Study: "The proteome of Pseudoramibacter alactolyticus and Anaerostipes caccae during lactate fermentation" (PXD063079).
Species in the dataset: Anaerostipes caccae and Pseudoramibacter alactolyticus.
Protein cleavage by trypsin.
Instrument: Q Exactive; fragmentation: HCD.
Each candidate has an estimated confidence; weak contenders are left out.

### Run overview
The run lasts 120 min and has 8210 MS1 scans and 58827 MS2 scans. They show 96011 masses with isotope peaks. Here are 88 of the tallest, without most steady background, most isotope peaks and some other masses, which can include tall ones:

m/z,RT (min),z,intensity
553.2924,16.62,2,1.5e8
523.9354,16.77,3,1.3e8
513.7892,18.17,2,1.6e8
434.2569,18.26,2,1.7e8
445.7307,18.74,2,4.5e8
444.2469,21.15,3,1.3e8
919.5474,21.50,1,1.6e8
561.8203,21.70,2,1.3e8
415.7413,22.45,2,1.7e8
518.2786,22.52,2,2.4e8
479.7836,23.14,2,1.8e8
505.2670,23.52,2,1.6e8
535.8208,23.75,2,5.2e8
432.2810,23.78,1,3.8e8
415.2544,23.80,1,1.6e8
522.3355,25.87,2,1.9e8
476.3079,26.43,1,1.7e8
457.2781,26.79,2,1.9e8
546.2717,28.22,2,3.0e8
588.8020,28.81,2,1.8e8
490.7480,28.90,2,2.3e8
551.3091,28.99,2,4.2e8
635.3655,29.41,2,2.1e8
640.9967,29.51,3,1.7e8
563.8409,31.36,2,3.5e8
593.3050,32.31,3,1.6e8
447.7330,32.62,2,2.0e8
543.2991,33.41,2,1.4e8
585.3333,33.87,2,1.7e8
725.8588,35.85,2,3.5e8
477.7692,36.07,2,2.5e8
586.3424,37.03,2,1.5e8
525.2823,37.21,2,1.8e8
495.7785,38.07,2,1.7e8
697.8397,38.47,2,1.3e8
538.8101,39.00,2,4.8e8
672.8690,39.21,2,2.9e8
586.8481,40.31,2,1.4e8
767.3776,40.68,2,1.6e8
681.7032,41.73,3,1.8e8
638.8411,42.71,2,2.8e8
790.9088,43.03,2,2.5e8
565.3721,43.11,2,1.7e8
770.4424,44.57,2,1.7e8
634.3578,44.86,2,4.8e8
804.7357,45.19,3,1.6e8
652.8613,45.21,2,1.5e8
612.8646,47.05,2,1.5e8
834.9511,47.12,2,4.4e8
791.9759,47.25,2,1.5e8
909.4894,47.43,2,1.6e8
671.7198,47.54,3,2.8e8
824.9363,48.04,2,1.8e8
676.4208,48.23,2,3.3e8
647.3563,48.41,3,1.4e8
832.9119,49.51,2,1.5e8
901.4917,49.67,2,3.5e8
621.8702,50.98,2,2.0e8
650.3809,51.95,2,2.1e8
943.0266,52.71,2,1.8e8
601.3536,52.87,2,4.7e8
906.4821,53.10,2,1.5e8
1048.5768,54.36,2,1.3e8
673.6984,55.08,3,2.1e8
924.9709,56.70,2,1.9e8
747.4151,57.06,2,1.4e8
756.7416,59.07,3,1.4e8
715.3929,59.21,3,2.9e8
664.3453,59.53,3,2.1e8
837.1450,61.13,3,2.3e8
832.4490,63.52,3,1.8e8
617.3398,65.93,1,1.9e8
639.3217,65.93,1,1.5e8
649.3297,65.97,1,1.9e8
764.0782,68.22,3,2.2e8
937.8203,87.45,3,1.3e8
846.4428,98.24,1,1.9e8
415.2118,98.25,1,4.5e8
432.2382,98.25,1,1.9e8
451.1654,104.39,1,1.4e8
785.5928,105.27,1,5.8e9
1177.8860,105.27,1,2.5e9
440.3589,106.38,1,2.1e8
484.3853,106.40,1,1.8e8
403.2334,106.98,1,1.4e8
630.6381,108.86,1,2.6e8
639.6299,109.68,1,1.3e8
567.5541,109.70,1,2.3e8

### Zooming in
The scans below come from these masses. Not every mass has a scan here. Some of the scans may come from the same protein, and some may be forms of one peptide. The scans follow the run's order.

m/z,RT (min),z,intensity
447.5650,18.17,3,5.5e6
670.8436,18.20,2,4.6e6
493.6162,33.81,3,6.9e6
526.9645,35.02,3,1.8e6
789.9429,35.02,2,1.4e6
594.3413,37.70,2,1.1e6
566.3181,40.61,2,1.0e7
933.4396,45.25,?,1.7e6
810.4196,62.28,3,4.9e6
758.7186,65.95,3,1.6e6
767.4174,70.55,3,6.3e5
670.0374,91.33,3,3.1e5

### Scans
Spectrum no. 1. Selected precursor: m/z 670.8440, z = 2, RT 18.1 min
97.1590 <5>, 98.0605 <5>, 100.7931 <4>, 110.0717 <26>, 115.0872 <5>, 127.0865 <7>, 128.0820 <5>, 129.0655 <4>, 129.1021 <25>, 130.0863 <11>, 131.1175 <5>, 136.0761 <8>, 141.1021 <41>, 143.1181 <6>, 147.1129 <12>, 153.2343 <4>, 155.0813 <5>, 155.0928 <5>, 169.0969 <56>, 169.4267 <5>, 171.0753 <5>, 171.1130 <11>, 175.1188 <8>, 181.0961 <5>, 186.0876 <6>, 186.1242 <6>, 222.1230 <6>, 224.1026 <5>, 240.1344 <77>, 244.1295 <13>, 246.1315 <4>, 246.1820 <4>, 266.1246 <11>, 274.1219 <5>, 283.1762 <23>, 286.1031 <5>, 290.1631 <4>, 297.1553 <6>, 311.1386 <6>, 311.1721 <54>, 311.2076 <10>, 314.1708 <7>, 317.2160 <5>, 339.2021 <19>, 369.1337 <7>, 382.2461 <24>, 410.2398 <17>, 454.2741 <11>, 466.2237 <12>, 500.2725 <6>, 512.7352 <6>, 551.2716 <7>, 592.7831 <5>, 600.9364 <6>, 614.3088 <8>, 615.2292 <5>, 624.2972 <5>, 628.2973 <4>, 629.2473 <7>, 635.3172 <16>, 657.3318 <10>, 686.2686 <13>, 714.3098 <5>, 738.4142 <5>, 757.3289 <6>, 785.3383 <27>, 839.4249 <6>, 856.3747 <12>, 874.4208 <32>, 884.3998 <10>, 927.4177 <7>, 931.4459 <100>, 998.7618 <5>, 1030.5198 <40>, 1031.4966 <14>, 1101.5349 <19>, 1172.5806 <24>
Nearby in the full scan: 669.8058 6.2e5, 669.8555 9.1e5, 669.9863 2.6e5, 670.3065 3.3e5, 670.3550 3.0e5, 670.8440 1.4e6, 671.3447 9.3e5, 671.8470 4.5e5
Likeliest peptide: APAAVGPYC[Carbamidomethyl]HAVK
Confidence in the match: 0.99
From: Endoribonuclease L-PSP (ANACAC_01031, B0MBL0, Anaerostipes caccae)
Fragment annotation: 147.1129 [y1] | 246.1820 [y2] | 317.2160 [y3] | 454.2741 [y4] | 614.3088 [y5] | 874.4208 [y7] | 931.4459 [y8] | 466.2237 [y8++] | 1030.5198 [y9] | 1101.5349 [y10] | 551.2716 [y10++] | 1172.5806 [y11] | 635.3172 [y12++] | 169.0969 [b2] | 240.1344 [b3] | 311.1721 [b4] | 410.2398 [b5] | 512.7352 [b10++] | 129.1021 [y1-H2O] | 130.0863 [y1-NH3] | 222.1230 [b3-H2O] | 141.1021 [a2] | 283.1762 [a4] | 382.2461 [a5] | 127.0865 [GP-CO internal] | 143.1181 [AV-CO internal] | 155.0813 [GP internal] | 171.1130 [AV internal] | 339.2021 [PAAV internal] | 369.1337 [C[Carbamidomethyl]HA internal] | 629.2473 [PYC[Carbamidomethyl]HA internal] | 110.0717 [H immonium] | 136.0761 [Y immonium]

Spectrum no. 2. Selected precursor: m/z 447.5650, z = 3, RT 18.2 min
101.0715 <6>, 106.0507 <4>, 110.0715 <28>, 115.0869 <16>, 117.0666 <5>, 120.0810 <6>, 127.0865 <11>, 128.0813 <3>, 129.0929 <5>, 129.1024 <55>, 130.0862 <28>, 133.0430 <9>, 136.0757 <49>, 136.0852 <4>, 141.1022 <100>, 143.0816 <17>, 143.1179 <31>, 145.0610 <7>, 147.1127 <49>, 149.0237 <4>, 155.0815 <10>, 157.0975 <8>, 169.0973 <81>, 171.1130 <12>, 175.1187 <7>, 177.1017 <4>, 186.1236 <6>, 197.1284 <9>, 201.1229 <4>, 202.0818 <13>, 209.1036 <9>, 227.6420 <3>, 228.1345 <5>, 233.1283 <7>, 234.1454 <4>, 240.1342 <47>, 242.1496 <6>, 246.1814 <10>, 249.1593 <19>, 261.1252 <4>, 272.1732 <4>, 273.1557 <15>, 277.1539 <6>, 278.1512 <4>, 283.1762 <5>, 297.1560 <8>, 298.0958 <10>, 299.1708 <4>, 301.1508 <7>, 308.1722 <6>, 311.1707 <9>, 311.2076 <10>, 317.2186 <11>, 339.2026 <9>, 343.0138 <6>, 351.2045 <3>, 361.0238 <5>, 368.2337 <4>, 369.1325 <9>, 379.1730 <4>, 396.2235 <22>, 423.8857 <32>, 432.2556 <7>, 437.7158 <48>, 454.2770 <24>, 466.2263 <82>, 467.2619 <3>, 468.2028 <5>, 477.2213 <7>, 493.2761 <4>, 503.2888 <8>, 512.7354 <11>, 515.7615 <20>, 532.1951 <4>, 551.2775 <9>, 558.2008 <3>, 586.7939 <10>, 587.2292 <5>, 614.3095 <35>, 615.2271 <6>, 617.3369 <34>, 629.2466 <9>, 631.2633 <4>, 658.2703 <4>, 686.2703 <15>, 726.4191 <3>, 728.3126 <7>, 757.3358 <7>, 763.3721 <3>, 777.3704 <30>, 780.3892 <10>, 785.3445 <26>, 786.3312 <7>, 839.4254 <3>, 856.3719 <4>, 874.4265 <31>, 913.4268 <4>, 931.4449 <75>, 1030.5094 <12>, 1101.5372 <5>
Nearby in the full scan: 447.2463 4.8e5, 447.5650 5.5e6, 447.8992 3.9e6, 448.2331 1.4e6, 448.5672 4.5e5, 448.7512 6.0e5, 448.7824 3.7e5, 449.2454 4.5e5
Same neutral mass as scan 1, in a different charge state and at about the same time. Shared peaks include scan 1's y3, y4, y5, y7, y8, y8++, y9 and y10++.
Likeliest peptide: APAAVGPYC[Carbamidomethyl]HAVK
Confidence in the match: 0.99
From: Endoribonuclease L-PSP (ANACAC_01031, B0MBL0, Anaerostipes caccae)
Fragment annotation: 147.1127 [y1] | 246.1814 [y2] | 317.2186 [y3] | 454.2770 [y4] | 227.6420 [y4++] | 614.3095 [y5] | 777.3704 [y6] | 874.4265 [y7] | 437.7158 [y7++] | 931.4449 [y8] | 466.2263 [y8++] | 1030.5094 [y9] | 515.7615 [y9++] | 551.2775 [y10++] | 586.7939 [y11++] | 423.8857 [y12+++] | 169.0973 [b2] | 240.1342 [b3] | 311.1707 [b4] | 467.2619 [b6] | 512.7354 [b10++] | 129.1024 [y1-H2O] | 130.0862 [y1-NH3] | 141.1022 [a2] | 283.1762 [a4] | 115.0869 [AA-CO internal] | 127.0865 [GP-CO internal] | 143.0816 [AA internal] | 143.1179 [AV-CO internal] | 155.0815 [GP internal] | 157.0975 [VG internal] | 171.1130 [AV internal] | 209.1036 [HA internal] | 228.1345 [AVG internal] | 233.1283 [PY-CO internal] | 242.1496 [AAV internal] | 261.1252 [PY internal] | 298.0958 [C[Carbamidomethyl]H internal] | 299.1708 [AAVG internal] | 308.1722 [HAV internal] | 339.2026 [PAAV internal] | 369.1325 [C[Carbamidomethyl]HA internal] | 396.2235 [PAAVG internal] | 468.2028 [C[Carbamidomethyl]HAV internal] | 493.2761 [PAAVGP internal] | 532.1951 [YC[Carbamidomethyl]HA internal] | 629.2466 [PYC[Carbamidomethyl]HA internal] | 110.0715 [H immonium] | 133.0430 [C(cam) immonium] | 136.0757 [Y immonium]

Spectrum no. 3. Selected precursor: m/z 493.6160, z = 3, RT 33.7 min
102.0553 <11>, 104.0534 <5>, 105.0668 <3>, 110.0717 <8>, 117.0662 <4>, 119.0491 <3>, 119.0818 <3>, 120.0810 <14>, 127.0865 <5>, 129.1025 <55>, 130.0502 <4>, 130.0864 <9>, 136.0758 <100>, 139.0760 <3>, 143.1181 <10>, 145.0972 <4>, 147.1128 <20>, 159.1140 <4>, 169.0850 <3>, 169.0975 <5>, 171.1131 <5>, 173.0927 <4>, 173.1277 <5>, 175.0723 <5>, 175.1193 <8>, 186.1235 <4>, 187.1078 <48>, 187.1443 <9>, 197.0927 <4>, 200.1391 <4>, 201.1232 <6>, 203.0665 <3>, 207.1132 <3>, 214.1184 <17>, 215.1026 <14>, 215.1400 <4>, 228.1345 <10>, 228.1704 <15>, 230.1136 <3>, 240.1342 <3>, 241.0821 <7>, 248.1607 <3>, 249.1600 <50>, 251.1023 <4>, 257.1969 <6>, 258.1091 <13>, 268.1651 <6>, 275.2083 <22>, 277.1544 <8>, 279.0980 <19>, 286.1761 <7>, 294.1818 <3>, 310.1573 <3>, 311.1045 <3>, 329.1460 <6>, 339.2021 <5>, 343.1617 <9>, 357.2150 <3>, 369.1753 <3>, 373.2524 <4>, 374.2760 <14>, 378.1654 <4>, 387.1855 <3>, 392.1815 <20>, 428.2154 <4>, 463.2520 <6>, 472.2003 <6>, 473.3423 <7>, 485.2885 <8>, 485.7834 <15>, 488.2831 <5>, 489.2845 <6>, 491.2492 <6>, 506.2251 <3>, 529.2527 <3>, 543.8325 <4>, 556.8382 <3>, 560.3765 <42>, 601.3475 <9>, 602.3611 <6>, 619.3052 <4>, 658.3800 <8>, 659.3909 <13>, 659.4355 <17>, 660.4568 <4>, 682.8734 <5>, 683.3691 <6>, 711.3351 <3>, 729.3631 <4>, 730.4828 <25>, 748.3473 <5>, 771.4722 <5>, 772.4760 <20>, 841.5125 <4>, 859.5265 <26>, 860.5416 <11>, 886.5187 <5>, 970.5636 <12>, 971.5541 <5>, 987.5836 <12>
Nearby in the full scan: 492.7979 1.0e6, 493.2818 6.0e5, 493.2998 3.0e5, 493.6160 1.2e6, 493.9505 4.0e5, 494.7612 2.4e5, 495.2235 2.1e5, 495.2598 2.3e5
Likeliest peptide: LYDVQEAVSVVKK via the M+1 peak
Confidence in the match: 0.99
From: Large ribosomal subunit protein uL1 (rplA, B0MHB1, Anaerostipes caccae)
Fragment annotation: 147.1128 [y1] | 275.2083 [y2] | 374.2760 [y3] | 473.3423 [y4] | 560.3765 [y5] | 730.4828 [y7] | 859.5265 [y8] | 987.5836 [y9] | 543.8325 [y10++] | 601.3475 [y11++] | 682.8734 [y12++] | 277.1544 [b2] | 392.1815 [b3] | 491.2492 [b4] | 619.3052 [b5] | 748.3473 [b6] | 129.1025 [y1-H2O] | 130.0864 [y1-NH3] | 257.1969 [y2-H2O] | 841.5125 [y8-H2O] | 970.5636 [y9-NH3] | 485.2885 [y9-H2O++] | 485.7834 [y9-NH3++] | 249.1600 [a2] | 463.2520 [a4] | 143.1181 [AV-CO internal] | 159.1140 [VS-CO internal] | 169.0975 [VS-H2O internal] | 171.1131 [AV internal] | 187.1078 [VS internal] | 200.1391 [VQ-CO internal] | 215.1026 [DV internal] | 228.1345 [VQ internal] | 228.1704 [VK internal] | 230.1136 [QE-CO internal] | 251.1023 [YD-CO internal] | 258.1091 [QE internal] | 268.1651 [VSV-H2O internal] | 279.0980 [YD internal] | 286.1761 [VSV internal] | 329.1460 [QEA internal] | 343.1617 [DVQ internal] | 357.2150 [AVSV internal] | 378.1654 [YDV internal] | 387.1855 [EAVS internal] | 428.2154 [VQEA internal] | 472.2003 [DVQE internal] | 506.2251 [YDVQ internal] | 102.0553 [E immonium] | 136.0758 [Y immonium] | 683.3691 [y12++ isotope]

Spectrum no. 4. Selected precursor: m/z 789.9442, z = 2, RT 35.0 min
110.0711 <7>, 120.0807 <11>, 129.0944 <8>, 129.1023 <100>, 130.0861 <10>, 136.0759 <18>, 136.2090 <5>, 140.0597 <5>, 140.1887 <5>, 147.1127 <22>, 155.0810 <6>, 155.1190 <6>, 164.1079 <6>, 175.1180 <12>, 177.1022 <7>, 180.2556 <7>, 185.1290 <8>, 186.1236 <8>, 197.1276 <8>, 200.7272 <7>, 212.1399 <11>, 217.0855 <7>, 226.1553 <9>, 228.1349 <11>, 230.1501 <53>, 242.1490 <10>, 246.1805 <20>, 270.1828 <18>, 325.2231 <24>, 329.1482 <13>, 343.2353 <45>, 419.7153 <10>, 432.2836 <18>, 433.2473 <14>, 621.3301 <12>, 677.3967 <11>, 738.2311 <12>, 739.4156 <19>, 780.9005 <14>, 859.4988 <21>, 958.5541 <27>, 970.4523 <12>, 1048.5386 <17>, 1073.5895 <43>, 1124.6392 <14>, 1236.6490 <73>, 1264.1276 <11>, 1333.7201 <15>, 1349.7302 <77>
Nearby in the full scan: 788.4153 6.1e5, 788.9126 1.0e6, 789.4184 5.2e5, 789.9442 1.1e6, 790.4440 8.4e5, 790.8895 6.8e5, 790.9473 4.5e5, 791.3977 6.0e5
Likeliest peptide: TKLYDVQEAVSVVK
Confidence in the match: 0.99
From: Large ribosomal subunit protein uL1 (rplA, B0MHB1, Anaerostipes caccae)
Fragment annotation: 147.1127 [y1] | 246.1805 [y2] | 432.2836 [y4] | 859.4988 [y8] | 958.5541 [y9] | 1073.5895 [y10] | 1236.6490 [y11] | 1349.7302 [y12] | 739.4156 [y13++] | 230.1501 [b2] | 343.2353 [b3] | 621.3301 [b5] | 1048.5386 [b9] | 1333.7201 [b12] | 129.1023 [y1-H2O] | 130.0861 [y1-NH3] | 212.1399 [b2-H2O] | 325.2231 [b3-H2O] | 228.1349 [VQ internal] | 329.1482 [QEA internal] | 136.0759 [Y immonium]

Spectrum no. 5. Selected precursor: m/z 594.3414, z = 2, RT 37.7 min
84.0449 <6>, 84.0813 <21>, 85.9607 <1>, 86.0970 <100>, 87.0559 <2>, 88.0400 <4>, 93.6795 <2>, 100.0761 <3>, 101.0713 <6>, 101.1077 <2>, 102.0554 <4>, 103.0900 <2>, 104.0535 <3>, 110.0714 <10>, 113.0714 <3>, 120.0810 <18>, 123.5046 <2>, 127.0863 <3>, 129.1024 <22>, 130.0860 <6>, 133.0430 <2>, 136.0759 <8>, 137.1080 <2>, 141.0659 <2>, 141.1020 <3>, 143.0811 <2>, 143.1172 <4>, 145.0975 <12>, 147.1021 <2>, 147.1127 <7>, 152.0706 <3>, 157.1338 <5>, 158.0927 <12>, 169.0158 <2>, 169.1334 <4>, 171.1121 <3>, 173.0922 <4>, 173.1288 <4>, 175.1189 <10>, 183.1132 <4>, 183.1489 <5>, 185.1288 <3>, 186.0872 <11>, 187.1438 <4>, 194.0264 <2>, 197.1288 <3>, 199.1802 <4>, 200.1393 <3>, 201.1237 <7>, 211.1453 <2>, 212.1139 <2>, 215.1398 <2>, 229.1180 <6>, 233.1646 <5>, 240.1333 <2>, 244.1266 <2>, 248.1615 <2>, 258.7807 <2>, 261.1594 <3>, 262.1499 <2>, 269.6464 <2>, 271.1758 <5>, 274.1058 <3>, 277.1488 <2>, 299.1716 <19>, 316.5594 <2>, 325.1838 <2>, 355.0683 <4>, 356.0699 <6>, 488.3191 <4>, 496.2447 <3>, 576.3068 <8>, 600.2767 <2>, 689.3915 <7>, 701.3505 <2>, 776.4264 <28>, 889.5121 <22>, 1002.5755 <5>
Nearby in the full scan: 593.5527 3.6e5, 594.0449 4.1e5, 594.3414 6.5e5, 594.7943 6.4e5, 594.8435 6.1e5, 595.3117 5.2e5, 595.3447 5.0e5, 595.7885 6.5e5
Likeliest peptide: NALLSLSSNIR
Confidence in the match: 0.99
From: Uncharacterized protein (ANACAC_01762, B0MDW9, Anaerostipes caccae)
Fragment annotation: 175.1189 [y1] | 576.3068 [y5] | 689.3915 [y6] | 776.4264 [y7] | 889.5121 [y8] | 186.0872 [b2] | 299.1716 [b3] | 87.0559 [a1] | 158.0927 [a2] | 271.1758 [a3] | 157.1338 [AL-CO internal] | 173.1288 [LS-CO internal] | 183.1132 [LS-H2O internal] | 185.1288 [AL internal] | 201.1237 [LS internal] | 86.0970 [L/I immonium]

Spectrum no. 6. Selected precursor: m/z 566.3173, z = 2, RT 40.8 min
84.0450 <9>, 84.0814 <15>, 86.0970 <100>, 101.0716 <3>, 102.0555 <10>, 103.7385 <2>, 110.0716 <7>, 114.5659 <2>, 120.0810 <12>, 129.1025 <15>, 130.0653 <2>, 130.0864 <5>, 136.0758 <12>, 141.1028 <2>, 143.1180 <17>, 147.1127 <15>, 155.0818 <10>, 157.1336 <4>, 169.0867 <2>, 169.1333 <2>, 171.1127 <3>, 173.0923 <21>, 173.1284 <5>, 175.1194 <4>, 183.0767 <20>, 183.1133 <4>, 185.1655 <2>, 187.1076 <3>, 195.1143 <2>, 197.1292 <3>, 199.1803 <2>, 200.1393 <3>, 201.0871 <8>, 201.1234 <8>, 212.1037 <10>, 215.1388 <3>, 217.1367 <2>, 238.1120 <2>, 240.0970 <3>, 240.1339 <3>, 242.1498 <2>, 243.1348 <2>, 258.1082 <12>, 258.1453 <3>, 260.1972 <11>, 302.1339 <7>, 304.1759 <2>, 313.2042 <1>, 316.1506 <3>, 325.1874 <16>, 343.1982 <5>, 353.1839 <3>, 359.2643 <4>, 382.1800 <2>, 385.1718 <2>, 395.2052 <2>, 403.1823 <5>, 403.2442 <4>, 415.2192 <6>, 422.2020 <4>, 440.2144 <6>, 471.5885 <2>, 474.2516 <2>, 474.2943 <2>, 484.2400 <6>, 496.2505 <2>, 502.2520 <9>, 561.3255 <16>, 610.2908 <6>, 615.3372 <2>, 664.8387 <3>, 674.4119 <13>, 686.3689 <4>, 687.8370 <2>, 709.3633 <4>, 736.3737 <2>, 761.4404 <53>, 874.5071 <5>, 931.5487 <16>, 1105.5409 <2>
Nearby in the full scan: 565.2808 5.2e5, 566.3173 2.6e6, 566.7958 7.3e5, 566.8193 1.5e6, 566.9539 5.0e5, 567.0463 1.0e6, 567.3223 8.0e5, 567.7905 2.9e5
Likeliest peptide: EAGLSLSDVIK
Confidence in the match: 0.99
From: Endoribonuclease L-PSP (ANACAC_01031, B0MBL0, Anaerostipes caccae)
Fragment annotation: 147.1127 [y1] | 260.1972 [y2] | 359.2643 [y3] | 474.2943 [y4] | 561.3255 [y5] | 674.4119 [y6] | 761.4404 [y7] | 931.5487 [y9] | 201.0871 [b2] | 258.1082 [b3] | 129.1025 [y1-H2O] | 130.0864 [y1-NH3] | 183.0767 [b2-H2O] | 240.0970 [b3-H2O] | 353.1839 [b4-H2O] | 440.2144 [b5-H2O] | 102.0555 [a1] | 173.0923 [a2] | 143.1180 [GL-CO internal] | 171.1127 [GL internal] | 173.1284 [LS-CO internal] | 183.1133 [LS-H2O internal] | 201.1234 [LS internal] | 240.1339 [GLS-H2O internal] | 242.1498 [AGL internal] | 258.1453 [GLS internal] | 302.1339 [SDV internal] | 316.1506 [LSD internal] | 403.1823 [SLSD internal] | 415.2192 [LSDV internal] | 84.0450 [E-H2O immonium] | 84.0814 [K-NH3 immonium] | 86.0970 [L/I immonium]

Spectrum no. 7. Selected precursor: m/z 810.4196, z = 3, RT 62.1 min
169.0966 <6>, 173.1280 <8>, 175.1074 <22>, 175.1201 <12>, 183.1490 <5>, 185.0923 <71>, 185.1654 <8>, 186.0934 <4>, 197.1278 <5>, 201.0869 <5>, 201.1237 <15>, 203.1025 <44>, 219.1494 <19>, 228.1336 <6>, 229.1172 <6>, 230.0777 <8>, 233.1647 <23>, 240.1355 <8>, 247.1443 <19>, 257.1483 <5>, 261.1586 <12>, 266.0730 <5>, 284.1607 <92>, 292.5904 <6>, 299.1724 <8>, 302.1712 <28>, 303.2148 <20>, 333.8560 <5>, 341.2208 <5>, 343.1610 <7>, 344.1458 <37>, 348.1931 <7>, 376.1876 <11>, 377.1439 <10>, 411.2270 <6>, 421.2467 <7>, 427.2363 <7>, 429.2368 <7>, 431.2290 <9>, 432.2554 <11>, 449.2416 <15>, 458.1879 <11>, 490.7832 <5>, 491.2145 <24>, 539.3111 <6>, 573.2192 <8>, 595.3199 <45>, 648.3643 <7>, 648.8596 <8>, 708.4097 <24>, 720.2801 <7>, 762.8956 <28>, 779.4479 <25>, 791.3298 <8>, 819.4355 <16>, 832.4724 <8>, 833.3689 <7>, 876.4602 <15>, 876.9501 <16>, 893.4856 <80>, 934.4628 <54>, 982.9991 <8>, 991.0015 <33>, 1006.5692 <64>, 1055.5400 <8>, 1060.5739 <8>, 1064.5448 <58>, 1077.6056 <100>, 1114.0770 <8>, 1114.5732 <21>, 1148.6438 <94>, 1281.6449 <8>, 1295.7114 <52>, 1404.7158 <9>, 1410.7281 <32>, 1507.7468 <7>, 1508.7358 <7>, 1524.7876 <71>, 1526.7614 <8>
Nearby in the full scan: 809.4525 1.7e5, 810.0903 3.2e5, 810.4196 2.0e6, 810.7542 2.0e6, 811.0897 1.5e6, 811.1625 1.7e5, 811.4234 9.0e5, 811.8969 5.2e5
Likeliest peptide: TTVFLDDINDFAAINAIYEKR
Confidence in the match: 0.99
From: Endoribonuclease L-PSP (ANACAC_01031, B0MBL0, Anaerostipes caccae)
Fragment annotation: 175.1201 [y1] | 303.2148 [y2] | 432.2554 [y3] | 595.3199 [y4] | 708.4097 [y5] | 779.4479 [y6] | 893.4856 [y7] | 1006.5692 [y8] | 1077.6056 [y9] | 539.3111 [y9++] | 1148.6438 [y10] | 1295.7114 [y11] | 648.3643 [y11++] | 1410.7281 [y12] | 1524.7876 [y13] | 762.8956 [y13++] | 819.4355 [y14++] | 876.9501 [y15++] | 934.4628 [y16++] | 991.0015 [y17++] | 1064.5448 [y18++] | 1114.0770 [y19++] | 203.1025 [b2] | 302.1712 [b3] | 449.2416 [b4] | 876.4602 [y7-NH3] | 1060.5739 [y9-NH3] | 1507.7468 [y13-NH3] | 1055.5400 [y18-H2O++] | 185.0923 [b2-H2O] | 284.1607 [b3-H2O] | 431.2290 [b4-H2O] | 175.1074 [a2] | 421.2467 [a4] | 173.1280 [TV-CO internal] | 201.1237 [TV internal] | 219.1494 [VF-CO internal] | 228.1336 [IN internal] | 229.1172 [LD internal] | 230.0777 [ND internal] | 233.1647 [FL-CO internal] | 247.1443 [VF internal] | 261.1586 [FL internal] | 299.1724 [AIN internal] | 343.1610 [DIN internal] | 344.1458 [LDD internal] | 348.1931 [TVF internal] | 376.1876 [FLD internal] | 377.1439 [NDF internal] | 458.1879 [DDIN internal] | 491.2145 [FLDD internal] | 186.0934 [b2-H2O isotope]

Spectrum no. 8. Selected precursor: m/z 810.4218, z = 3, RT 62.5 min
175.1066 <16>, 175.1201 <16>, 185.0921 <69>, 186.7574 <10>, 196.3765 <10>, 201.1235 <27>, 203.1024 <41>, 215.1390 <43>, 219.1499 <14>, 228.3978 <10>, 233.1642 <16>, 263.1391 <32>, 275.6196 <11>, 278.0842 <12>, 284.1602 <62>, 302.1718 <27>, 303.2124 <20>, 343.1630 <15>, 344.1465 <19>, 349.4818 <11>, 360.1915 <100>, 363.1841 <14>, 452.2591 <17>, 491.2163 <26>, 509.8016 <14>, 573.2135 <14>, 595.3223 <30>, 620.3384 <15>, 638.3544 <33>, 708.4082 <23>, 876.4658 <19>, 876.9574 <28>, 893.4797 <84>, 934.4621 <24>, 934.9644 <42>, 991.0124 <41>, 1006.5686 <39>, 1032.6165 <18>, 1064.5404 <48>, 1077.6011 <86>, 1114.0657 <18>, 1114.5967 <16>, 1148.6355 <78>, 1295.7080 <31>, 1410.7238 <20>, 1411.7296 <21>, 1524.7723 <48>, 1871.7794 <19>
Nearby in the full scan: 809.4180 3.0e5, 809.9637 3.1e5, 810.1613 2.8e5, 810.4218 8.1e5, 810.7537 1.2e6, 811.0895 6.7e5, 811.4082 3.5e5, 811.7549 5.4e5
The same precursor as scan 7 and at about the same time. Recurring here: scan 7's y11, y12, y13, y15++, y16++, y17++, y18++ and y19++.
Likeliest peptide: TTVFLDDINDFAAINAIYEKR
Confidence in the match: 0.99
From: Endoribonuclease L-PSP (ANACAC_01031, B0MBL0, Anaerostipes caccae)
Fragment annotation: 175.1201 [y1] | 303.2124 [y2] | 595.3223 [y4] | 708.4082 [y5] | 893.4797 [y7] | 1006.5686 [y8] | 1077.6011 [y9] | 1148.6355 [y10] | 1295.7080 [y11] | 1410.7238 [y12] | 1524.7723 [y13] | 876.9574 [y15++] | 934.4621 [y16++] | 991.0124 [y17++] | 1064.5404 [y18++] | 1114.0657 [y19++] | 203.1024 [b2] | 302.1718 [b3] | 876.4658 [y7-NH3] | 185.0921 [b2-H2O] | 284.1602 [b3-H2O] | 175.1066 [a2] | 201.1235 [TV internal] | 343.1630 [DIN internal] | 344.1465 [LDD internal] | 491.2163 [FLDD internal] | 934.9644 [y16++ isotope] | 1411.7296 [y12 isotope]

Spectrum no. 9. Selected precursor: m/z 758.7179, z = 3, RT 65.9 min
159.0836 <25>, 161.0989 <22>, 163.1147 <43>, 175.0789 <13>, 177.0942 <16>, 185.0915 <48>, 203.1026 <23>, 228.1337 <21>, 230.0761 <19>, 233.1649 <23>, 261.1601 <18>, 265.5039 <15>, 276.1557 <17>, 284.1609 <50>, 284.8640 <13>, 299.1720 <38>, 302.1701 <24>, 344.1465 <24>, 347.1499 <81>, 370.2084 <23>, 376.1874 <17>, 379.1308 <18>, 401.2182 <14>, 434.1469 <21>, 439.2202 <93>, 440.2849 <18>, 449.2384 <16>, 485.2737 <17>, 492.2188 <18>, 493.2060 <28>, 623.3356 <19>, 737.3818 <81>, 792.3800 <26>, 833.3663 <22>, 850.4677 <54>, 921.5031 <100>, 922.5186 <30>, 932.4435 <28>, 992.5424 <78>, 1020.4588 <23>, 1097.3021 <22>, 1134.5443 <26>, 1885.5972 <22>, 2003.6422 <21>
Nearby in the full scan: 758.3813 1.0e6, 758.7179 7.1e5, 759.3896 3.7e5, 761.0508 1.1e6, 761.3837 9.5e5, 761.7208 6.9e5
Likeliest peptide: TTVFLDDINDFAAINAIYEK via the M+1 peak
Confidence in the match: 0.98
From: Endoribonuclease L-PSP (ANACAC_01031, B0MBL0, Anaerostipes caccae)
Fragment annotation: 276.1557 [y2] | 439.2202 [y3] | 623.3356 [y5] | 737.3818 [y6] | 850.4677 [y7] | 921.5031 [y8] | 992.5424 [y9] | 203.1026 [b2] | 302.1701 [b3] | 449.2384 [b4] | 792.3800 [b7] | 1134.5443 [b10] | 185.0915 [b2-H2O] | 284.1609 [b3-H2O] | 228.1337 [IN internal] | 230.0761 [ND internal] | 233.1649 [FL-CO internal] | 261.1601 [FL internal] | 299.1720 [AIN internal] | 344.1465 [LDD internal] | 370.2084 [AAIN internal] | 376.1874 [FLD internal]

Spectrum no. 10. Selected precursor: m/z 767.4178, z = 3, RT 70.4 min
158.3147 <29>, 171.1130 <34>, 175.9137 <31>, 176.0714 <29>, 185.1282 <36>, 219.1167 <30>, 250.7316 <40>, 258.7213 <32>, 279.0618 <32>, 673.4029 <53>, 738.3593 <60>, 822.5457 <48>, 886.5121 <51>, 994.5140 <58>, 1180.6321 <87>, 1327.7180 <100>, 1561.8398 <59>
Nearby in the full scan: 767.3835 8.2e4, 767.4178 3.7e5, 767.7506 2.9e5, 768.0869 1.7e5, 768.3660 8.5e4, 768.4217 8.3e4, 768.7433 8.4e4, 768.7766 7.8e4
Likeliest peptide: ALQAQINPHFFFNVLNTIGR
Confidence in the match: 0.90
From: ATPase/histidine kinase/DNA gyrase B/HSP90 domain protein (HMP0721_1950, E6MIW5, Pseudoramibacter alactolyticus)
Fragment annotation: 673.4029 [y6] | 886.5121 [y8] | 1180.6321 [y10] | 1327.7180 [y11] | 1561.8398 [y13] | 994.5140 [y17++] | 185.1282 [b2] | 171.1130 [IG internal]

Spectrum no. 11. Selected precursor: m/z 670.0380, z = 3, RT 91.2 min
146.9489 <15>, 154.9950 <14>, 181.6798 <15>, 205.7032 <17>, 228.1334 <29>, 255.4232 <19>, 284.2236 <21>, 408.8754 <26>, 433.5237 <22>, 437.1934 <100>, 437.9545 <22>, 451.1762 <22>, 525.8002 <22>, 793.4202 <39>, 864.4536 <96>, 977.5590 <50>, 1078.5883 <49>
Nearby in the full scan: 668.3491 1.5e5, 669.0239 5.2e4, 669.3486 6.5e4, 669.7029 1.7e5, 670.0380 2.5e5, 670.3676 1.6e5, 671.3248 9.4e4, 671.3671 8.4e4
Likeliest peptide: VQAAADLLFTIANYLVER via the M+1 peak
Confidence in the match: 0.90
From: ATPase/histidine kinase/DNA gyrase B/HSP90 domain protein (HMP0721_1950, E6MIW5, Pseudoramibacter alactolyticus)
Fragment annotation: 793.4202 [y6] | 864.4536 [y7] | 977.5590 [y8] | 1078.5883 [y9] | 228.1334 [b2]

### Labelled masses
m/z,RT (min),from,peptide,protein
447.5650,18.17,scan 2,APAAVGPYC[Carbamidomethyl]HAVK,Endoribonuclease L-PSP (B0MBL0)
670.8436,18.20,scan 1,APAAVGPYC[Carbamidomethyl]HAVK,Endoribonuclease L-PSP (B0MBL0)
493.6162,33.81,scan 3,LYDVQEAVSVVKK via the M+1 peak,rplA
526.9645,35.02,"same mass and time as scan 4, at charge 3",TKLYDVQEAVSVVK,rplA
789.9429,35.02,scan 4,TKLYDVQEAVSVVK,rplA
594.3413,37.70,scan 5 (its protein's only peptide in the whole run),NALLSLSSNIR,Uncharacterized protein (B0MDW9) (rests on one peptide)
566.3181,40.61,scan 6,EAGLSLSDVIK,Endoribonuclease L-PSP (B0MBL0)
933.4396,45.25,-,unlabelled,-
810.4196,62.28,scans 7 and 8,TTVFLDDINDFAAINAIYEKR,Endoribonuclease L-PSP (B0MBL0)
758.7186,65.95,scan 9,TTVFLDDINDFAAINAIYEK via the M+1 peak,Endoribonuclease L-PSP (B0MBL0)
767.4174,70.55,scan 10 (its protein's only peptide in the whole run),ALQAQINPHFFFNVLNTIGR,ATPase/histidine kinase/DNA gyrase B/HSP90 domain protein (E6MIW5) (rests on one peptide)
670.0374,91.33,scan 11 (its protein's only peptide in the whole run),VQAAADLLFTIANYLVER via the M+1 peak,ATPase/histidine kinase/DNA gyrase B/HSP90 domain protein (E6MIW5) (rests on one peptide)

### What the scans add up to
- Scans 1, 2, 6, 7, 8 and 9: 4 peptides of Endoribonuclease L-PSP (ANACAC_01031, B0MBL0, Anaerostipes caccae). These scans cover residues 40-52 and 93-124 of its 155 residues.
- Scans 3 and 4: 2 peptides of Large ribosomal subunit protein uL1 (rplA, B0MHB1, Anaerostipes caccae). These scans cover residues 25-39 of its 238 residues.
- Scans 10 and 11: 2 peptides of ATPase/histidine kinase/DNA gyrase B/HSP90 domain protein (HMP0721_1950, E6MIW5, Pseudoramibacter alactolyticus). These scans cover residues 161-178 and 216-235 of its 425 residues.